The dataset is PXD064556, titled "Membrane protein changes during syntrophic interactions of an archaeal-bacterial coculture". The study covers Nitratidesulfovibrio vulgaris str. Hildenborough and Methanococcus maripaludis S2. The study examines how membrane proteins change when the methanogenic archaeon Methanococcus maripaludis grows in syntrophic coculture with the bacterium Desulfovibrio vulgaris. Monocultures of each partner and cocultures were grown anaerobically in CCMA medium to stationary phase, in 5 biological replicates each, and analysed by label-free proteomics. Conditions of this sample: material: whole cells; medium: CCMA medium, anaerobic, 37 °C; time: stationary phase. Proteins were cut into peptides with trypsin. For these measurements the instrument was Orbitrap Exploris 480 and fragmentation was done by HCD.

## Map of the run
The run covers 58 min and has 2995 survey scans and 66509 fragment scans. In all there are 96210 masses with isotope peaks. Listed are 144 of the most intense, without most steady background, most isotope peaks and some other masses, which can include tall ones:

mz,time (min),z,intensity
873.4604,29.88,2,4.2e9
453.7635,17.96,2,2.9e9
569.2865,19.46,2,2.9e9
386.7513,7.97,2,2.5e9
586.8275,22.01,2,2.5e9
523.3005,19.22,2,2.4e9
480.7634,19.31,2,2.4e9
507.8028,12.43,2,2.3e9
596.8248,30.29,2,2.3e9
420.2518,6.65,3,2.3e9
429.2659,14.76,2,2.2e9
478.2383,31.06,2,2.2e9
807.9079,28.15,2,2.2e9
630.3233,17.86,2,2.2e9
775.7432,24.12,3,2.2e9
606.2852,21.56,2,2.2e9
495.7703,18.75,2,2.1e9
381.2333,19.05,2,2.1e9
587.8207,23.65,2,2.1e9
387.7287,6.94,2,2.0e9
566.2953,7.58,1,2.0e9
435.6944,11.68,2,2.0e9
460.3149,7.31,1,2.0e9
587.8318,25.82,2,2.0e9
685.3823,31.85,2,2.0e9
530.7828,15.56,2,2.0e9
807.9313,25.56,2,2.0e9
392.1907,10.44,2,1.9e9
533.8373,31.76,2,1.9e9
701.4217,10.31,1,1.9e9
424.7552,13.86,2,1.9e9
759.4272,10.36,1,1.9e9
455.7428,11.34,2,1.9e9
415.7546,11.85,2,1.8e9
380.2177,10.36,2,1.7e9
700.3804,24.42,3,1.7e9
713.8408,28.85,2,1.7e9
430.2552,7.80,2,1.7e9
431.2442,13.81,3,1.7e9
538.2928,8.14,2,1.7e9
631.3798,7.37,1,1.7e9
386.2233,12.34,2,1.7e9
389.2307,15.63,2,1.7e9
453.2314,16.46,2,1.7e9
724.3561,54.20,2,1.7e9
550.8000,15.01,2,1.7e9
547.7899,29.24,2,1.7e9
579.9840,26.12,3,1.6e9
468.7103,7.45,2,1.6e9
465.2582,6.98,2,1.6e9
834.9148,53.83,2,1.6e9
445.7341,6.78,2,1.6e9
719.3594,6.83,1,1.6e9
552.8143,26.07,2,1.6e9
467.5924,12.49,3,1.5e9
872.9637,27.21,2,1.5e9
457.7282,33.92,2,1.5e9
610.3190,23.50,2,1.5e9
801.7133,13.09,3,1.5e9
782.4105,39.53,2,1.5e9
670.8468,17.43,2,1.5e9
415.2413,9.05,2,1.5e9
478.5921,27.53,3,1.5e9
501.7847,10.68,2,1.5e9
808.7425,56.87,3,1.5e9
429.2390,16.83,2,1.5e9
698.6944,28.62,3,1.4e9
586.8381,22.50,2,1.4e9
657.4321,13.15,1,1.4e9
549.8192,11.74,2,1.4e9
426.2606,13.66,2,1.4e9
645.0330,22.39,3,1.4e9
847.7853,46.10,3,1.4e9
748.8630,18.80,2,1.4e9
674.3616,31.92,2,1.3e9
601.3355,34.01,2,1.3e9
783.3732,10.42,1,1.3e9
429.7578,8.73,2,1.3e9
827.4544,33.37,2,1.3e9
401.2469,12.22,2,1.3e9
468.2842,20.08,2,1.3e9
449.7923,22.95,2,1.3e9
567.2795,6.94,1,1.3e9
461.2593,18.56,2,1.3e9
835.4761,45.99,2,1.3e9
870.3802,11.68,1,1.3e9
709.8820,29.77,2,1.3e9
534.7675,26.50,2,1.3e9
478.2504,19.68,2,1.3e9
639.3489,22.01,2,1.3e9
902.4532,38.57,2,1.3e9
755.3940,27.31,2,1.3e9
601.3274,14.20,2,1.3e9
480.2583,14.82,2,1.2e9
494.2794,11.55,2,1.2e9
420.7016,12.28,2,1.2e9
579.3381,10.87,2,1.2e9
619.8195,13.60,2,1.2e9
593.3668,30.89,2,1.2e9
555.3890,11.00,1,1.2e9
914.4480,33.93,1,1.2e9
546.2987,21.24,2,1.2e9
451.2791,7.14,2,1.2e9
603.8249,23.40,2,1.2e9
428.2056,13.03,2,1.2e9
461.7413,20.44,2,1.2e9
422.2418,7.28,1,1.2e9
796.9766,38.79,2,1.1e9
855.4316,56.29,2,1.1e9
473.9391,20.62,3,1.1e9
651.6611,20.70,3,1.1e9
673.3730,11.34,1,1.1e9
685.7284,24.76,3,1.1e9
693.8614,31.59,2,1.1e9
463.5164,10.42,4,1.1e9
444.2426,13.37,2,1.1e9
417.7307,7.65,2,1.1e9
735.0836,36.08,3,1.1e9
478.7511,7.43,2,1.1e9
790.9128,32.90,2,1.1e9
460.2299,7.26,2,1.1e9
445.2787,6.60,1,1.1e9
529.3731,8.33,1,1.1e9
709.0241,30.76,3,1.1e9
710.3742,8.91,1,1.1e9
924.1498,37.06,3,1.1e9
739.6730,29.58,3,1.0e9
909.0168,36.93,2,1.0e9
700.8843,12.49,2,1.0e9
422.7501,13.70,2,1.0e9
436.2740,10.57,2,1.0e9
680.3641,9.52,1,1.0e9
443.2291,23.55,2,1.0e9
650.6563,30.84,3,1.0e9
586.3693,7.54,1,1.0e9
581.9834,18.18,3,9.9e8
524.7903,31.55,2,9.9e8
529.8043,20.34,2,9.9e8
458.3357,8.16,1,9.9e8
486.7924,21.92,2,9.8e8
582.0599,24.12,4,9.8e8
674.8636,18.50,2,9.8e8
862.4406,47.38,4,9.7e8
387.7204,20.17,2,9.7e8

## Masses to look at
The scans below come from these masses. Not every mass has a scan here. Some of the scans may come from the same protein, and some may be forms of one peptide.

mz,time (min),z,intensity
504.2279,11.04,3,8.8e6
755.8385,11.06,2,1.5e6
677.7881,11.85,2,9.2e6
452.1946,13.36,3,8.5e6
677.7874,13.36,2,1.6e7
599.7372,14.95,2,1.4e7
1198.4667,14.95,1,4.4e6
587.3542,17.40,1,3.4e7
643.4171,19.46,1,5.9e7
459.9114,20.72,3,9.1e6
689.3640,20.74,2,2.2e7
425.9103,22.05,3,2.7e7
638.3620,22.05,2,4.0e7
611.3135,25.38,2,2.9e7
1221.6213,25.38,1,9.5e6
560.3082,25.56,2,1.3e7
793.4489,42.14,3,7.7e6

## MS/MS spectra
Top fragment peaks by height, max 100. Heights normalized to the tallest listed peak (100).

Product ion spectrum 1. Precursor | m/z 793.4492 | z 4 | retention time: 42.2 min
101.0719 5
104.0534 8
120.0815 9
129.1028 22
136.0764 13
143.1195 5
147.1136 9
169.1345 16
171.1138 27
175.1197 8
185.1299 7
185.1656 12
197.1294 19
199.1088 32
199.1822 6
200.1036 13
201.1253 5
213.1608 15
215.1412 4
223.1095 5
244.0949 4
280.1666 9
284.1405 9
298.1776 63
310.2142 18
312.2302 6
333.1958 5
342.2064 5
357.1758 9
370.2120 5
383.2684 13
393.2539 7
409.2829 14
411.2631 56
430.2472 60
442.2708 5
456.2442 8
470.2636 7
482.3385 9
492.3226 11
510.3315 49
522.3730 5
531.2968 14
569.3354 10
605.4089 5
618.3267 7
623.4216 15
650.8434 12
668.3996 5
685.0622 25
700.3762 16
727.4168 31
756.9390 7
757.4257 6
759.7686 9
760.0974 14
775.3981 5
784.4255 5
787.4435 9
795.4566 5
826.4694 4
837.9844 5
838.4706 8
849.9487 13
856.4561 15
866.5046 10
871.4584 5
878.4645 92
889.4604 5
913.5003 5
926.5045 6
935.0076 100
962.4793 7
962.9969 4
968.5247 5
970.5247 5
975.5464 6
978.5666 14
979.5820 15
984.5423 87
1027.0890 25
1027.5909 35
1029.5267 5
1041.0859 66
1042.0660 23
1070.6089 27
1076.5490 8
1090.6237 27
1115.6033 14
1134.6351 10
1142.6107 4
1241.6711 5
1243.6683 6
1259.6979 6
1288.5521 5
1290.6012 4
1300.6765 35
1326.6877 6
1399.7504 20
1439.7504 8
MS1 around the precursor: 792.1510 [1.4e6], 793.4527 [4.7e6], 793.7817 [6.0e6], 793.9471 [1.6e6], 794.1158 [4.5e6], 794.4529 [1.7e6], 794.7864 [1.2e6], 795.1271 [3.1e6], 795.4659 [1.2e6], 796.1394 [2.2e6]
Peak identities:
y19++ M+1	1027.5909
y20++	1070.6089
y19++	1027.0890
y19+++	685.0622
y18++	978.5666
Y immonium	136.0764
b2	200.1036
y21++	1134.6351
M immonium	104.0534
y1	175.1197
y13-H2O++	756.9390
y13-NH3++	757.4257
y23++	1259.6979
y15++	837.9844
b4	370.2120
Q immonium	101.0719
Proposed sequence: AQLGIGISYQSPPAISGVRLETMINAISKR
Posterior probability: 0.90
Source protein: ABC transporter ATP-binding protein (MMP1168, Q6LY25, Methanococcus maripaludis)
Probable co-eluting peptide: TPVLVLGDAIVGQMKEPVTPWK, 3+, precursor 793.44. Ions: y1 147.1136, b2 199.1088, b3 298.1776, y2 333.1958, b4 411.2631, y3 430.2472, b5 510.3315, y4 531.2968, b6 623.4216, y6 727.4168, b9 866.5046, y9 1115.6033, y10 1243.6683, y11 1300.6765, y12 1399.7504

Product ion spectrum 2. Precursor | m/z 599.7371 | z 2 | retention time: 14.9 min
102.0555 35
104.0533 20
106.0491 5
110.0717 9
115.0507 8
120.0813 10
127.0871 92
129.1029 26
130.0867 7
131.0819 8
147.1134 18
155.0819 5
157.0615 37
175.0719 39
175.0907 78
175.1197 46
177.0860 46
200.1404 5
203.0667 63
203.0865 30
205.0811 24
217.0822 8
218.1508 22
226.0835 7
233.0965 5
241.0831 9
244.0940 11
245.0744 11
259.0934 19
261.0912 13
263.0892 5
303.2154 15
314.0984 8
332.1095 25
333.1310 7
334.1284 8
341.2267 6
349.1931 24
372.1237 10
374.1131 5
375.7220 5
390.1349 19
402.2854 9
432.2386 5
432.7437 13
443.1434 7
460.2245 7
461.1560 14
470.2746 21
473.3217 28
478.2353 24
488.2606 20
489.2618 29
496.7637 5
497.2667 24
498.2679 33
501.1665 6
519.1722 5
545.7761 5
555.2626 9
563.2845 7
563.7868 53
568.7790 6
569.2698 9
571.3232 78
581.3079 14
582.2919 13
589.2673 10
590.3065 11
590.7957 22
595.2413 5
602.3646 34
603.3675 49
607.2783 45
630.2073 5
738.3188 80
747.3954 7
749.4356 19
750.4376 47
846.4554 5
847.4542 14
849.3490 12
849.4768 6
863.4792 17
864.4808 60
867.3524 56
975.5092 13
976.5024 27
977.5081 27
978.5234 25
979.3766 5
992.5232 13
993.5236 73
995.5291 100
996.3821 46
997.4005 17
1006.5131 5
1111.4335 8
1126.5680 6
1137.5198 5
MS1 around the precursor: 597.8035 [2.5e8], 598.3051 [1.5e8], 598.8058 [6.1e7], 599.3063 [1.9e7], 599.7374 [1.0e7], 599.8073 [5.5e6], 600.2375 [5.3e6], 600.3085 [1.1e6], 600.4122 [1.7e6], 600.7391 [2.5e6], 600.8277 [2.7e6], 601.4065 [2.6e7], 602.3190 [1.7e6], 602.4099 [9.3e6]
Peak identities:
y6	738.3188
b2	203.0667
y5	607.2783
a2	175.0719
E immonium	102.0555
y1-H2O	129.1029
b3	332.1095
y3	349.1931
y4	478.2353
y2	218.1508
M immonium	104.0533
internal-EEM	390.1349
y1	147.1134
b4	461.1560
y7-H2O	849.3490
internal-EEM-H2O	372.1237
y5-H2O	589.2673
y9	1111.4335
b3-H2O	314.0984
y1-NH3	130.0867
y4-H2O	460.2245
b4-H2O	443.1434
y2-H2O	200.1404
y8-NH3	979.3766
Proposed sequence: SDEEMEEMAK
Posterior probability: 0.99
Source protein: ABC transporter ATP-binding protein (MMP1168, Q6LY25, Methanococcus maripaludis)

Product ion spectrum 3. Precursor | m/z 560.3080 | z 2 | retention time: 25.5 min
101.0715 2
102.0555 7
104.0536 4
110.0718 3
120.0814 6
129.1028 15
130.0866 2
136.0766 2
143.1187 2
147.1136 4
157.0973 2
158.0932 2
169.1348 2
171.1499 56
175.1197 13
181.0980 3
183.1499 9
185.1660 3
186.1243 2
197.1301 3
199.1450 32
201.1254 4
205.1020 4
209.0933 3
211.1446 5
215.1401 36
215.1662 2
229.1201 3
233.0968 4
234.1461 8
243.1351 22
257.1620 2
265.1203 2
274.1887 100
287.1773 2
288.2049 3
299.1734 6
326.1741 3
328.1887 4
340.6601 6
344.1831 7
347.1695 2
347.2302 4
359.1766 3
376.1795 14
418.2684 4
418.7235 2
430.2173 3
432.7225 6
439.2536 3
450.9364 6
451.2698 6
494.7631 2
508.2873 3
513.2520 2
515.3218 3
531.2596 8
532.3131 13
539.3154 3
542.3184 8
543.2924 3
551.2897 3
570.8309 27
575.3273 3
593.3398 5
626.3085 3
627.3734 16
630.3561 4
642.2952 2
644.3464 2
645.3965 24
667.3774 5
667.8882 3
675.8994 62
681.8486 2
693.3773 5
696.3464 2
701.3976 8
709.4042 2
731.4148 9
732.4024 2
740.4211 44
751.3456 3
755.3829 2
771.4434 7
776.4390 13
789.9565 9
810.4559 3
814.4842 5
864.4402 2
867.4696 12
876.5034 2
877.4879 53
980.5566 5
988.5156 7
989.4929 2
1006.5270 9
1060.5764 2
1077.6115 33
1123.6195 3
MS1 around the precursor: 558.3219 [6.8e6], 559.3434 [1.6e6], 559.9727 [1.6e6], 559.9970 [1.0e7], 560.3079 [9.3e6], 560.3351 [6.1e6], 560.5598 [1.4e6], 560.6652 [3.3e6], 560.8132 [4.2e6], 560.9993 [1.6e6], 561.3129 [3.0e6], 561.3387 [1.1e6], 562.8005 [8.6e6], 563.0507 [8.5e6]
Peak identities:
y8	877.4879
a2	215.1401
y6	645.3965
b2	243.1351
y1-H2O	129.1028
y5	532.3131
y7	776.4390
y9	1006.5270
y2	234.1461
E immonium	102.0555
y9-H2O	988.5156
b3	344.1831
internal-INA	299.1734
y4	418.2684
y1	147.1136
y3	347.2302
M immonium	104.0536
b3-H2O	326.1741
internal-MINA	430.2173
internal-MIN	359.1766
b7-H2O	755.3829
y9-H2O++	494.7631
y1-NH3	130.0866
Proposed sequence: LETMINAISK
Posterior probability: 0.99
Source protein: ABC transporter ATP-binding protein (MMP1168, Q6LY25, Methanococcus maripaludis)

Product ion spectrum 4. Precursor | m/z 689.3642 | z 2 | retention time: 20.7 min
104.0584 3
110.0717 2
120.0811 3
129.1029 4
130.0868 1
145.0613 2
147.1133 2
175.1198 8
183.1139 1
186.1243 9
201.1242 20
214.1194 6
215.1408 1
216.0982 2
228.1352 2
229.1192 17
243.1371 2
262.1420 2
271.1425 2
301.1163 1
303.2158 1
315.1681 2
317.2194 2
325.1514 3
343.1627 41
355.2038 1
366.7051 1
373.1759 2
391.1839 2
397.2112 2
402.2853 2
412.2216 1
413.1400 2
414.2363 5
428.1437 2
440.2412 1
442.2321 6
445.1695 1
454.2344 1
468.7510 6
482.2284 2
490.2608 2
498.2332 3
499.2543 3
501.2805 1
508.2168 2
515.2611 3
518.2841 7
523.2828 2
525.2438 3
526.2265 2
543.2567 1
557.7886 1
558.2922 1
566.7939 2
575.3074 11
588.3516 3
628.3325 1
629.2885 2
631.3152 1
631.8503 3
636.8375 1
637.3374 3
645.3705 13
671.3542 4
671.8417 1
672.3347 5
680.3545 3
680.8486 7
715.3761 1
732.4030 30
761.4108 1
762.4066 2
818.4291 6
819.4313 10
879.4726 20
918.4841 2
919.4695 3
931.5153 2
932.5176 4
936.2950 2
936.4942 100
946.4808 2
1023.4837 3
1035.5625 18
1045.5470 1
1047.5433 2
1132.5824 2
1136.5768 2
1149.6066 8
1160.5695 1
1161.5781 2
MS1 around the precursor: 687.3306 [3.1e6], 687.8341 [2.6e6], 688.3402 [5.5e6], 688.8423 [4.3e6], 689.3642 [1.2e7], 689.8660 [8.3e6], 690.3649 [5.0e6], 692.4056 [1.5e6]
Peak identities:
y9	936.4942
b3	343.1627
y7	732.4030
a2	201.1242
y8	879.4726
y10	1035.5625
b2	229.1192
y6	645.3705
y11++	575.3074
internal-NV-CO	186.1243
y11	1149.6066
y1	175.1198
prec-NH3++	680.8486
y10++	518.2841
y9++	468.7510
b4	442.2321
internal-NV	214.1194
a4	414.2363
b5	499.2543
y9-NH3	919.4695
b3-H2O	325.1514
prec-H2O++	680.3545
y12++	631.8503
F immonium	120.0811
y5	588.3516
y3	402.2853
internal-SG	145.0613
internal-LN	228.1352
y11-NH3++	566.7939
b5-NH3	482.2284
a3	315.1681
y11-NH3	1132.5824
y9-H2O	918.4841
internal-NVG	271.1425
y8++	440.2412
y2	303.2158
y7-NH3	715.3761
y7++	366.7051
Proposed sequence: DLNVGFSGGEVKR
Posterior probability: 0.99
Source protein: ABC transporter ATP-binding protein (MMP1168, Q6LY25, Methanococcus maripaludis)

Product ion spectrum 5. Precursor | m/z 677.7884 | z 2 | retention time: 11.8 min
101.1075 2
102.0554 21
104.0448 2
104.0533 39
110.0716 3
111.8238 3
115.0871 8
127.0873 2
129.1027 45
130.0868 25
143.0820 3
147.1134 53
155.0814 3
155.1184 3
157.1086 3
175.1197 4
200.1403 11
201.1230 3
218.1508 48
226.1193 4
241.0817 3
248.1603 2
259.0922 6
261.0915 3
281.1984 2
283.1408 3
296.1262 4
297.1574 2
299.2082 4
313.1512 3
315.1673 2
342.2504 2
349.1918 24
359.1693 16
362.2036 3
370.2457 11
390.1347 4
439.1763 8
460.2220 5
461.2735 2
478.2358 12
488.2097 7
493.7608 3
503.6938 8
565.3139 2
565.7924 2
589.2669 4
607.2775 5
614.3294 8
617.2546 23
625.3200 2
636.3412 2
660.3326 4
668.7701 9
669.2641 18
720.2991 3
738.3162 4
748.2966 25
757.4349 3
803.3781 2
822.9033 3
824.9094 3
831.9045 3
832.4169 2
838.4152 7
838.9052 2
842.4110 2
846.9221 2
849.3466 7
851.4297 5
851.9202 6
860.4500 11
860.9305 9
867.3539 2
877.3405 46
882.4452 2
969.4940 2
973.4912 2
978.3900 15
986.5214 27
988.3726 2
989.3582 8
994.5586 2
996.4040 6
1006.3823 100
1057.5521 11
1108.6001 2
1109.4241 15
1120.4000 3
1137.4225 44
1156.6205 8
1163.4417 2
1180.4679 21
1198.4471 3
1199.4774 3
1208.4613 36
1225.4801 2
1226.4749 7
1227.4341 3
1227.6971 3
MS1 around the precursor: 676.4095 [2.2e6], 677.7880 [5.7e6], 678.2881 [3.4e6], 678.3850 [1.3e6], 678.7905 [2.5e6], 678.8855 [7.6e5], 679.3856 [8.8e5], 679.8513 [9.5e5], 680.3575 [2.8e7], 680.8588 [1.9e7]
Against scan 2, this peptide measures about 156.10 Da heavier. The peaks in common include that scan's y1, y2, y3, y4, y5 and y6. Shifted by that mass: that scan's b2 to 359.1693 (b3 here), b3 to 488.2097 (b4 here), b4 to 617.2546 (b5 here).
Peak identities:
b8	1006.3823
y1	147.1134
y2	218.1508
b7	877.3405
y1-H2O	129.1027
b9	1137.4225
M immonium	104.0533
b10	1208.4613
b6	748.2966
y1-NH3	130.0868
y3	349.1918
b5	617.2546
E immonium	102.0554
a10	1180.4679
b3	359.1693
y8-H2O	978.3900
a9	1109.4241
y4	478.2358
y2-H2O	200.1403
b8-NH3	989.3582
b8++	503.6938
b7++	439.1763
y7-H2O	849.3466
b4	488.2097
internal-EE	259.0922
y8	996.4040
y5	607.2775
y4-H2O	460.2220
y6	738.3162
y5-H2O	589.2669
internal-EEM	390.1347
a6	720.2991
b9-NH3	1120.4000
internal-EM	261.0915
internal-EE-H2O	241.0817
y2-NH3	201.1230
K immonium	101.1075
b8-H2O	988.3726
y7	867.3539
Proposed sequence: RSDEEMEEMAK
Posterior probability: 0.99
Source protein: ABC transporter ATP-binding protein (MMP1168, Q6LY25, Methanococcus maripaludis)

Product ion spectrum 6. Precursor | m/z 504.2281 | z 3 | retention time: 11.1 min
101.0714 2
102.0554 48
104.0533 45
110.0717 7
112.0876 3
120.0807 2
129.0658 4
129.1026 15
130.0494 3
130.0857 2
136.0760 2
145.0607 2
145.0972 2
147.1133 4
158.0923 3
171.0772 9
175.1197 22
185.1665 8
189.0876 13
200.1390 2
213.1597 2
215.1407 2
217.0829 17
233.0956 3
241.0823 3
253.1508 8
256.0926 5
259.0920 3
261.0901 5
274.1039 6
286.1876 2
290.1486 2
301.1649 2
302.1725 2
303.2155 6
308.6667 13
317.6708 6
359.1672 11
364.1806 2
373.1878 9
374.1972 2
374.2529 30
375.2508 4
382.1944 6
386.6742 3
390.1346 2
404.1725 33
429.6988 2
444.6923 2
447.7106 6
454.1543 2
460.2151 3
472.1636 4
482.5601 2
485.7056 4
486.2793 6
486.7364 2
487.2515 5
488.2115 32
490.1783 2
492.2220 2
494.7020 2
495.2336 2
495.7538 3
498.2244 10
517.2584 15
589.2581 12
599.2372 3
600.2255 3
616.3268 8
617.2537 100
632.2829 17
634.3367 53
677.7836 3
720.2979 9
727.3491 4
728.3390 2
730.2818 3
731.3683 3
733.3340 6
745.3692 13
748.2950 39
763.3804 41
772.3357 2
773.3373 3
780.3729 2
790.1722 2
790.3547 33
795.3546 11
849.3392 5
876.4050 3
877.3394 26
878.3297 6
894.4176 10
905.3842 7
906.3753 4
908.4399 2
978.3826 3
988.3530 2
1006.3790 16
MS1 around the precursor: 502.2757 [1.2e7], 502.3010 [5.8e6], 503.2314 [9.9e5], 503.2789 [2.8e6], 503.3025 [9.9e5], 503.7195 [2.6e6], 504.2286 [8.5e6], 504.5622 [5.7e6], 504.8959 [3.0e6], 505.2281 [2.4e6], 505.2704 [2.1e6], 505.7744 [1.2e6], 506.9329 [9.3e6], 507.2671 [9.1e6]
Against scan 5, this peptide measures about 156.10 Da heavier. The peaks in common include scan 5's b3, b4, b5, b6, b7 and b8. Shifted by that mass: scan 5's y1 to 303.2155 (y2 here), y2 to 374.2529 (y3 here), y4 to 634.3367 (y5 here), y5 to 763.3804 (y6 here), y6 to 894.4176 (y7 here).
Peak identities:
b5	617.2537
y5	634.3367
E immonium	102.0554
M immonium	104.0533
y6	763.3804
b6	748.2950
b4	488.2115
y3	374.2529
b7	877.3394
y1	175.1197
b8	1006.3790
y6-H2O	745.3692
y5-H2O++	308.6667
a5	589.2581
b3	359.1672
y7	894.4176
prec-H2O+++	498.2244
y6-H2O++	373.1878
a6	720.2979
y4++	253.1508
y5-H2O	616.3268
y7++	447.7106
y2	303.2155
y5++	317.6708
y6++	382.1944
a7	849.3392
internal-EM	261.0901
internal-EM-CO	233.0956
b6-H2O	730.2818
internal-EE	259.0920
b5-H2O	599.2372
a4	460.2151
b5-NH3	600.2255
a8	978.3826
internal-EE-H2O	241.0823
y7-H2O	876.4050
y11++	677.7836
y1-NH3	158.0923
R-NH3 immonium	112.0876
internal-AK	200.1390
internal-EEM	390.1346
y2-NH3	286.1876
Proposed sequence: RSDEEMEEMAKR
Posterior probability: 0.99
Source protein: ABC transporter ATP-binding protein (MMP1168, Q6LY25, Methanococcus maripaludis)

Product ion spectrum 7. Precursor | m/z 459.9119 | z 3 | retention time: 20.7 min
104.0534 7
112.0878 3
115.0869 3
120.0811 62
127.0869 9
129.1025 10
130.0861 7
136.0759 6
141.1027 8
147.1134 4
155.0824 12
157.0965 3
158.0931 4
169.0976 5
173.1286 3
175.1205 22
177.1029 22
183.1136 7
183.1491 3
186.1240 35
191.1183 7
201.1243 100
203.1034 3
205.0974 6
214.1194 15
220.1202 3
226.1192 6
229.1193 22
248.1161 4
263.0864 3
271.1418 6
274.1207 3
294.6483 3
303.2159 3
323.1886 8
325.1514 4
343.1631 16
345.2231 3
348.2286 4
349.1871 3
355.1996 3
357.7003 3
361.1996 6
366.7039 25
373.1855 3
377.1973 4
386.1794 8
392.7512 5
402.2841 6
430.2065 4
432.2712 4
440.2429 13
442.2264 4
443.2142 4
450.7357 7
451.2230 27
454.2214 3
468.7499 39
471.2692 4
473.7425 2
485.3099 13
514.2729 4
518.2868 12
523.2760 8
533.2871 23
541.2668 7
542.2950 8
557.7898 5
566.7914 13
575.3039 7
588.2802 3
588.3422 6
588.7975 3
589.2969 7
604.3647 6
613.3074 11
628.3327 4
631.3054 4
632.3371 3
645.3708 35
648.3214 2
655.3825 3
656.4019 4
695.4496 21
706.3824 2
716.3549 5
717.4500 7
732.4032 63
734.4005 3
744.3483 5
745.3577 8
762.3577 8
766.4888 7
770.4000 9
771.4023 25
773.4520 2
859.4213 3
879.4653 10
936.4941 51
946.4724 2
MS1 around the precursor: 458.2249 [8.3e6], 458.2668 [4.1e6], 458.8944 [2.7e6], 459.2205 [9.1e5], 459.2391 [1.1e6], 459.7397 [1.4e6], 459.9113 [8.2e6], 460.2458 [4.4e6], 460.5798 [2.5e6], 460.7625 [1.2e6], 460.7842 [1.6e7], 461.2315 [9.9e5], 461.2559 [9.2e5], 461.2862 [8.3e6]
The same neutral mass as scan 4, in a different charge state and at about the same time. Recurring here: scan 4's y7, y7++, y8, y8++, y9, y9++, y10++ and y11++.
Peak identities:
a2	201.1243
y7	732.4032
F immonium	120.0811
y9	936.4941
y9++	468.7499
internal-NV-CO	186.1240
y6	645.3708
y7++	366.7039
b2	229.1193
internal-GF-CO	177.1029
y1	175.1205
b3	343.1631
internal-NV	214.1194
y8++	440.2429
y11-NH3++	566.7914
y10++	518.2868
internal-VG-CO	129.1025
y8	879.4653
y6++	323.1886
y11++	575.3039
internal-NVG	271.1418
y5	588.3422
y3	402.2841
internal-GF	205.0974
y1-NH3	158.0931
b3-H2O	325.1514
b4	442.2264
y7-H2O++	357.7003
internal-VG	157.0965
R-NH3 immonium	112.0878
y2	303.2159
Proposed sequence: DLNVGFSGGEVKR
Posterior probability: 0.99
Source protein: ABC transporter ATP-binding protein (MMP1168, Q6LY25, Methanococcus maripaludis)
Probable co-eluting peptide: GPAPLPQLK, 2+, precursor 460.78. Ions: y1 147.1134, b2 155.0824, b3 226.1192, y4 485.3099, y6 695.4496, y7 766.4888

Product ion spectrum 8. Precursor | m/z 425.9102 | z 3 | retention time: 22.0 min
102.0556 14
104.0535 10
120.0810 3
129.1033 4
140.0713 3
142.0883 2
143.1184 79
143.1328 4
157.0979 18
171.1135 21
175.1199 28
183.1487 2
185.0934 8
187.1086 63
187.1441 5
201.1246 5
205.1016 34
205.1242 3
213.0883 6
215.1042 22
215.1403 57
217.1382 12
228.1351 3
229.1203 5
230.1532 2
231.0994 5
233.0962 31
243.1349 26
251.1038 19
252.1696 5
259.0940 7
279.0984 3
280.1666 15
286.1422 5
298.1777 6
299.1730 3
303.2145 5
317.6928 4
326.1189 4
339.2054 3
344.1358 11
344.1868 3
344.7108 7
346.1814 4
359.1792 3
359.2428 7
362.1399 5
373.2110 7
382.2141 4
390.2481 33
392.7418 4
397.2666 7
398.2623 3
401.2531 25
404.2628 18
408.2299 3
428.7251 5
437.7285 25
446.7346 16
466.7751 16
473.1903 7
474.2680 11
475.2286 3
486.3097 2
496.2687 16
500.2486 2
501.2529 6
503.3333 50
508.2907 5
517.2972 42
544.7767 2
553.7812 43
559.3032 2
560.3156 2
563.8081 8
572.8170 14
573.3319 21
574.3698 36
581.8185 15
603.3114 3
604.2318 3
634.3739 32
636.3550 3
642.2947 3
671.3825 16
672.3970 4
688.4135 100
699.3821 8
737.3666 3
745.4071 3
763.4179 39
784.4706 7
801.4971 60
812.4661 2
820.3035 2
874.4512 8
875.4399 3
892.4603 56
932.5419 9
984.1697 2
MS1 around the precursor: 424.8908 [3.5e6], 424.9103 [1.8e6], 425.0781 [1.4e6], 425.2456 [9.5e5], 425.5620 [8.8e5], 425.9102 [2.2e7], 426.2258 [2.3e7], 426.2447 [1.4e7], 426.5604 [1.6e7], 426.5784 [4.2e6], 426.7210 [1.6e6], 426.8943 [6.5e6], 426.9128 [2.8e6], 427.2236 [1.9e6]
Against scan 3, this peptide measures about 156.11 Da heavier. Recurring here: scan 3's b2 and b3. Shifted by that mass: that scan's y1 to 303.2145 (y2 here), y2 to 390.2481 (y3 here), y3 to 503.3333 (y4 here), y4 to 574.3698 (y5 here), y5 to 688.4135 (y6 here).
Peak identities:
y6	688.4135
y7	801.4971
a2	215.1403
y4	503.3333
y9++	517.2972
y5	574.3698
internal-TM-CO	205.1016
y3	390.2481
internal-TM	233.0962
y1	175.1199
b2	243.1349
y7++	401.2531
y8++	466.7751
y6-NH3	671.3825
y10++	581.8185
y10-H2O++	572.8170
E immonium	102.0556
M immonium	104.0535
y8	932.5419
y6++	344.7108
y7-NH3	784.4706
internal-ET-H2O	213.0883
y4++	252.1696
internal-IS	201.1246
internal-ET	231.0994
y2	303.2145
internal-ETM	362.1399
y9-H2O++	508.2907
internal-TMI	346.1814
y7-NH3++	392.7418
b3	344.1868
internal-MIN	359.1792
internal-INA	299.1730
internal-IN	228.1351
b4	475.2286
y4-NH3	486.3097
Proposed sequence: LETMINAISKR
Posterior probability: 0.99
Source protein: ABC transporter ATP-binding protein (MMP1168, Q6LY25, Methanococcus maripaludis)
Probable co-eluting peptide: AVDVEEMVTKR, 3+, precursor 426.23. Ions: b2 171.1135, b3 286.1422, y3 404.2628, y5 634.3739, y6 763.4179, y7 892.4603

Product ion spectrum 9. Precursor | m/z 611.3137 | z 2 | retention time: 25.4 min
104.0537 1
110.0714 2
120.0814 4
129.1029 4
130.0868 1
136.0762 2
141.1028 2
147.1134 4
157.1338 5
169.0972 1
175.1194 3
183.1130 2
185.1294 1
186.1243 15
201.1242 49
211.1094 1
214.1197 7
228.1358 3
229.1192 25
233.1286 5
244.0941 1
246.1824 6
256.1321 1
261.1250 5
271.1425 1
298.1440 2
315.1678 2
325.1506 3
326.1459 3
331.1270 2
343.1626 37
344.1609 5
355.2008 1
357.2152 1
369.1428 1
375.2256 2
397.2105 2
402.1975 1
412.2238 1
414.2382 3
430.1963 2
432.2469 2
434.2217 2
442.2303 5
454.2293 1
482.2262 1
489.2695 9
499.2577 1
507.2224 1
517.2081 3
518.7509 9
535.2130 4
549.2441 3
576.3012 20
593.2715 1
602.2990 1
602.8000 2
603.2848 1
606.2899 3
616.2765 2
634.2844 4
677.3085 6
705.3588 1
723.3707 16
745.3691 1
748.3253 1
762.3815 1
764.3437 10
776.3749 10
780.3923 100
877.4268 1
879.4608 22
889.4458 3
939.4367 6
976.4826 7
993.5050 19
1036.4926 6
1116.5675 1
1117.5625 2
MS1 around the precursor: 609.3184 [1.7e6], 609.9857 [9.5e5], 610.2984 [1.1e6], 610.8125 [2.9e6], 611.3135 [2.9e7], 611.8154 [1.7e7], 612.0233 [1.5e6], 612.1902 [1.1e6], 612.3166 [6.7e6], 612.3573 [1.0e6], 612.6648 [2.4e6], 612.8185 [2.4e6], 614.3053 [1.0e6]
Against scan 4, this peptide measures about 156.10 Da lighter. Recurring here: scan 4's b2, b3, b4 and b5. Moved by the same mass: that scan's y2 to 147.1134 (y1 here), y3 to 246.1824 (y2 here), y5 to 432.2469 (y4 here), y6 to 489.2695 (y5 here), y7 to 576.3012 (y6 here).
Peak identities:
y8	780.3923
a2	201.1242
b3	343.1626
b2	229.1192
y9	879.4608
y6	576.3012
y10	993.5050
y7	723.3707
internal-NV-CO	186.1243
y5	489.2695
internal-NV	214.1197
y10-NH3	976.4826
y2	246.1824
b4	442.2303
y1-H2O	129.1029
y1	147.1134
F immonium	120.0814
y4-H2O	414.2382
b3-H2O	325.1506
internal-LN	228.1358
internal-SGGE	331.1270
y4	432.2469
y3	375.2256
prec-NH3++	602.8000
a3	315.1678
b5-NH3	482.2262
y8-H2O	762.3815
y7-H2O	705.3588
y1-NH3	130.0868
y3-H2O	357.2152
internal-GGE	244.0941
internal-NVG	271.1425
b5	499.2577
b2-H2O	211.1094
Proposed sequence: DLNVGFSGGEVK
Posterior probability: 0.99
Source protein: ABC transporter ATP-binding protein (MMP1168, Q6LY25, Methanococcus maripaludis)

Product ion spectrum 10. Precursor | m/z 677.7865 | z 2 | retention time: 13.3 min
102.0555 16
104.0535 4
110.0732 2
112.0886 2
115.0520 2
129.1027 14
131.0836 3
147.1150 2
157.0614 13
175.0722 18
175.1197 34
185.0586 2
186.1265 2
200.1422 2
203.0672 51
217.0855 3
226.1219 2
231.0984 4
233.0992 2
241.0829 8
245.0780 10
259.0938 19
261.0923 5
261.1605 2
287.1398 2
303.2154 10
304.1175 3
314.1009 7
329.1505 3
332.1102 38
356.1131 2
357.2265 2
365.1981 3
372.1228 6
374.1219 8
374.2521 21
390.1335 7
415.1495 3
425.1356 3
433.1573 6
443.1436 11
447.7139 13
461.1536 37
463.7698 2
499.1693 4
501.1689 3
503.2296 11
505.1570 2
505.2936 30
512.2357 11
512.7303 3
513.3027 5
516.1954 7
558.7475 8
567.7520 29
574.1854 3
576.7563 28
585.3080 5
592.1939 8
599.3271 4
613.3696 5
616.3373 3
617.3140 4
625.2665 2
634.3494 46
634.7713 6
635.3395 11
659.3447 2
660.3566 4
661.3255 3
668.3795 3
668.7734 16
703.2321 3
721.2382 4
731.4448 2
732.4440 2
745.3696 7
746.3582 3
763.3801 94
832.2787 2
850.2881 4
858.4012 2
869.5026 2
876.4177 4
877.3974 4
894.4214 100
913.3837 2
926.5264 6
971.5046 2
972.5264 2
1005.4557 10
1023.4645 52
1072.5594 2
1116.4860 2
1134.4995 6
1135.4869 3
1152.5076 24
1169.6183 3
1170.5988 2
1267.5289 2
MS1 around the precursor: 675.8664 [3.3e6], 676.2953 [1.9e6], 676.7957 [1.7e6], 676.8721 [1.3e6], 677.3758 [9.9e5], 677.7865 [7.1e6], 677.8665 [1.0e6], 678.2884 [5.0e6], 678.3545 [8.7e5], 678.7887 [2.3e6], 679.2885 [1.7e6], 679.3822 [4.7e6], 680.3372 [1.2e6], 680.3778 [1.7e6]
Relative to scan 2, the neutral mass is about 156.10 Da heavier. Shared peaks include scan 2's b2, b3 and b4. Shifted by that mass: that scan's y1 to 303.2154 (y2 here), y2 to 374.2521 (y3 here), y3 to 505.2936 (y4 here), y5 to 763.3801 (y6 here), y6 to 894.4214 (y7 here).
Peak identities:
y7	894.4214
y6	763.3801
y8	1023.4645
b2	203.0672
b3	332.1102
b4	461.1536
y1	175.1197
y4	505.2936
y9-H2O++	567.7520
y9++	576.7563
y9	1152.5076
y3	374.2521
internal-EE	259.0938
a2	175.0722
E immonium	102.0555
y7++	447.7139
y8-H2O++	503.2296
y8++	512.2357
b4-H2O	443.1436
y2	303.2154
y8-H2O	1005.4557
internal-DE	245.0780
internal-EE-H2O	241.0829
internal-DEE	374.1219
b5	592.1939
internal-EEM	390.1335
y6-H2O	745.3696
b3-H2O	314.1009
a4	433.1573
y9-H2O	1134.4995
internal-EEM-H2O	372.1228
internal-EM	261.0923
M immonium	104.0535
internal-EE-CO	231.0984
y7-H2O	876.4177
b7	850.2881
b6	721.2382
y5-NH3	617.3140
y7-NH3	877.3974
y6-NH3	746.3582
a3	304.1175
b5-H2O	574.1854
y9-NH3	1135.4869
b6-H2O	703.2321
y10-H2O++	625.2665
b2-H2O	185.0586
internal-AK	200.1422
R-NH3 immonium	112.0886
y10	1267.5289
internal-DEE-H2O	356.1131
y3-NH3	357.2265
Proposed sequence: SDEEMEEMAKR
Posterior probability: 0.99
Source protein: ABC transporter ATP-binding protein (MMP1168, Q6LY25, Methanococcus maripaludis)

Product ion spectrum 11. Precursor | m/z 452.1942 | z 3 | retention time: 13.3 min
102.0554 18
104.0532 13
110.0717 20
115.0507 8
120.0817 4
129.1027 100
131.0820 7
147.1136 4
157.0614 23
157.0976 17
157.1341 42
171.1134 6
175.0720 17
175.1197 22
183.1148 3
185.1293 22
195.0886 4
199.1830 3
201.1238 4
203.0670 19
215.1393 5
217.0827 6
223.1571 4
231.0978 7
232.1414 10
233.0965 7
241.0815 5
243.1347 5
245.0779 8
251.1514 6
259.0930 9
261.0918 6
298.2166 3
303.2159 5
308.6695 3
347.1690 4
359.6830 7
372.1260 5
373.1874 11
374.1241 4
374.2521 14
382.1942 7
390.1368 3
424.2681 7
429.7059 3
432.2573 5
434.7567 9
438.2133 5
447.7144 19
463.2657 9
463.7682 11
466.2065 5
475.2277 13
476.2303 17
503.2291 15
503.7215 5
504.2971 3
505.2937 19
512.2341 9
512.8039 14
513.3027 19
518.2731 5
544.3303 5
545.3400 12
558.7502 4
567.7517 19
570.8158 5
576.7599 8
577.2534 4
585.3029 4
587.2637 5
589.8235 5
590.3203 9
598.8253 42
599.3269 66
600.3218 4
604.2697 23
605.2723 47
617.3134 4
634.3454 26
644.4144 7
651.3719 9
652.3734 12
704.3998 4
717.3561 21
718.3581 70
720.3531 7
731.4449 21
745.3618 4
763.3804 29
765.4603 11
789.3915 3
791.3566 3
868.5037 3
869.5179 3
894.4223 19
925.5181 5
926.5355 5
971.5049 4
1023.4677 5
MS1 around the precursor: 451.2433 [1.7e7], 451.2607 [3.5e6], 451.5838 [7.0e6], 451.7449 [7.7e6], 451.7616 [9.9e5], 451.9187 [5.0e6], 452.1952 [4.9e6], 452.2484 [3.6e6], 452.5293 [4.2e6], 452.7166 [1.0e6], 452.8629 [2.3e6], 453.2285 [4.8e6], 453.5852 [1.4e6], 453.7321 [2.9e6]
Same neutral mass as scan 10, at another charge and at about the same time. The peaks in common include scan 10's y3, y4, y6, y7, y7++, y8, y8++ and y9++.
Peak identities:
y6	763.3804
y1	175.1197
y4	505.2937
y7	894.4223
b2	203.0670
y7++	447.7144
y9-H2O++	567.7517
E immonium	102.0554
a2	175.0720
y8-H2O++	503.2291
y3	374.2521
M immonium	104.0532
y6-H2O++	373.1874
y8++	512.2341
y9++	576.7599
y6++	382.1942
y8-NH3++	503.7215
internal-EEM-H2O	372.1260
y2	303.2159
y8	1023.4677
internal-DEE	374.1241
y5-NH3	617.3134
y5-H2O++	308.6695
internal-EEM	390.1368
Proposed sequence: SDEEMEEMAKR
Posterior probability: 0.99
Source protein: ABC transporter ATP-binding protein (MMP1168, Q6LY25, Methanococcus maripaludis)
Probable co-eluting peptide: GVGDVGHSVLKER, 3+, precursor 451.58. Ions: b2 157.0976, y3 432.2573, y4 545.3400, y5 644.4144, y6 731.4449, y7 868.5037

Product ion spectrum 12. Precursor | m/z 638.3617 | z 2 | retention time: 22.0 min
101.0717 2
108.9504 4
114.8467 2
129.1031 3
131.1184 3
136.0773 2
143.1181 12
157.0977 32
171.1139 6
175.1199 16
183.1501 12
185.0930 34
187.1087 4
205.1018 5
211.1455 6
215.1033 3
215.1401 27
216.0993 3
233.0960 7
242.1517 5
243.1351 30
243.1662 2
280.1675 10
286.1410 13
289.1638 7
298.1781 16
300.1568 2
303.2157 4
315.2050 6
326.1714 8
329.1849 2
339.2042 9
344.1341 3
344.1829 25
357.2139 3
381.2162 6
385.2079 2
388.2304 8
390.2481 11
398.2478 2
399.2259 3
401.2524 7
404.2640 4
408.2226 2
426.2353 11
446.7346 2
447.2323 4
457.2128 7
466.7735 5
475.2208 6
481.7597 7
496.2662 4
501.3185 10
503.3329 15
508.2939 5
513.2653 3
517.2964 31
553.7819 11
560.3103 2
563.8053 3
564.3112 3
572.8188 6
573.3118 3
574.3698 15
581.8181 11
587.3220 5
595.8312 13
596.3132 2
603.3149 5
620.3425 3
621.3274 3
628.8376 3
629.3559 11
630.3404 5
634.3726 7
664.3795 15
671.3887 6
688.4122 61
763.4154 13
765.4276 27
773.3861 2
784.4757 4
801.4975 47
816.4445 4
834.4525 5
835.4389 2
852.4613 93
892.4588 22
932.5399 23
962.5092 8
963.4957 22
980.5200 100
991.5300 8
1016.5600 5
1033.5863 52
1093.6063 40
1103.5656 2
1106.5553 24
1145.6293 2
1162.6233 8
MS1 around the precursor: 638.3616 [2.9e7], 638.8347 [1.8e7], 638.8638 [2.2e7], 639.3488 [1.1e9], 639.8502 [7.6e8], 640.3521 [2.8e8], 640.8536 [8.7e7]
The same neutral mass as scan 8, at another charge and at about the same time. Recurring here: scan 8's y5, y6, y7, y7++, y8, y8++, y9++ and y10++.
Peak identities:
y6	688.4122
y9	1033.5863
y7	801.4975
y9++	517.2964
b2	243.1351
a2	215.1401
b3	344.1829
y8	932.5399
y1	175.1199
y4	503.3329
y5	574.3698
y3	390.2481
prec-H2O++	629.3559
y10++	581.8181
b3-H2O	326.1714
y10	1162.6233
y7++	401.2524
b4-H2O	457.2128
y10-H2O++	572.8188
b4	475.2208
y6-NH3	671.3887
y8++	466.7735
y9-NH3	1016.5600
y9-H2O++	508.2939
y2	303.2157
y7-NH3	784.4757
a4	447.2323
b7	773.3861
Proposed sequence: LETMINAISKR
Posterior probability: 0.99
Source protein: ABC transporter ATP-binding protein (MMP1168, Q6LY25, Methanococcus maripaludis)
Probable co-eluting peptide: SPIQSTYLVNR, 2+, precursor 639.35. Ions: b2 185.0930, y2 289.1638, b3 298.1781, y3 388.2304, b4 426.2353, y4 501.3185, b5 513.2653, y5 664.3795, y6 765.4276, y7 852.4613, y8 980.5200, y9 1093.6063

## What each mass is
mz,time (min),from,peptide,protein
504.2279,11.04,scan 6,RSDEEMEEMAKR,ABC transporter ATP-binding protein (Q6LY25)
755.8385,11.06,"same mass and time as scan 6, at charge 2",RSDEEMEEMAKR,ABC transporter ATP-binding protein (Q6LY25)
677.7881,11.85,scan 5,RSDEEMEEMAK,ABC transporter ATP-binding protein (Q6LY25)
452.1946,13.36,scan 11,SDEEMEEMAKR,ABC transporter ATP-binding protein (Q6LY25)
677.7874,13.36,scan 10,SDEEMEEMAKR,ABC transporter ATP-binding protein (Q6LY25)
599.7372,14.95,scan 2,SDEEMEEMAK,ABC transporter ATP-binding protein (Q6LY25)
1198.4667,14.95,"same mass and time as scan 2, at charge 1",SDEEMEEMAK,ABC transporter ATP-binding protein (Q6LY25)
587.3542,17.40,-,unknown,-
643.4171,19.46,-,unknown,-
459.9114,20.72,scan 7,DLNVGFSGGEVKR,ABC transporter ATP-binding protein (Q6LY25)
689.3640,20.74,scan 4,DLNVGFSGGEVKR,ABC transporter ATP-binding protein (Q6LY25)
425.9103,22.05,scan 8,LETMINAISKR,ABC transporter ATP-binding protein (Q6LY25)
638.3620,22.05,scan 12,LETMINAISKR,ABC transporter ATP-binding protein (Q6LY25)
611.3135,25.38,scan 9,DLNVGFSGGEVK,ABC transporter ATP-binding protein (Q6LY25)
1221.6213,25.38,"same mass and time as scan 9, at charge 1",DLNVGFSGGEVK,ABC transporter ATP-binding protein (Q6LY25)
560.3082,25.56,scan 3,LETMINAISK,ABC transporter ATP-binding protein (Q6LY25)
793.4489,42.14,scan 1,AQLGIGISYQSPPAISGVRLETMINAISKR,ABC transporter ATP-binding protein (Q6LY25)

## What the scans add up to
- Scans 1, 2, 3, 4, 5, 6, 7, 8, 9, 10, 11 and 12: 9 peptides of ABC transporter ATP-binding protein (MMP1168, Q6LY25, Methanococcus maripaludis). These scans cover residues 76-116 and 126-138 of its 248 residues.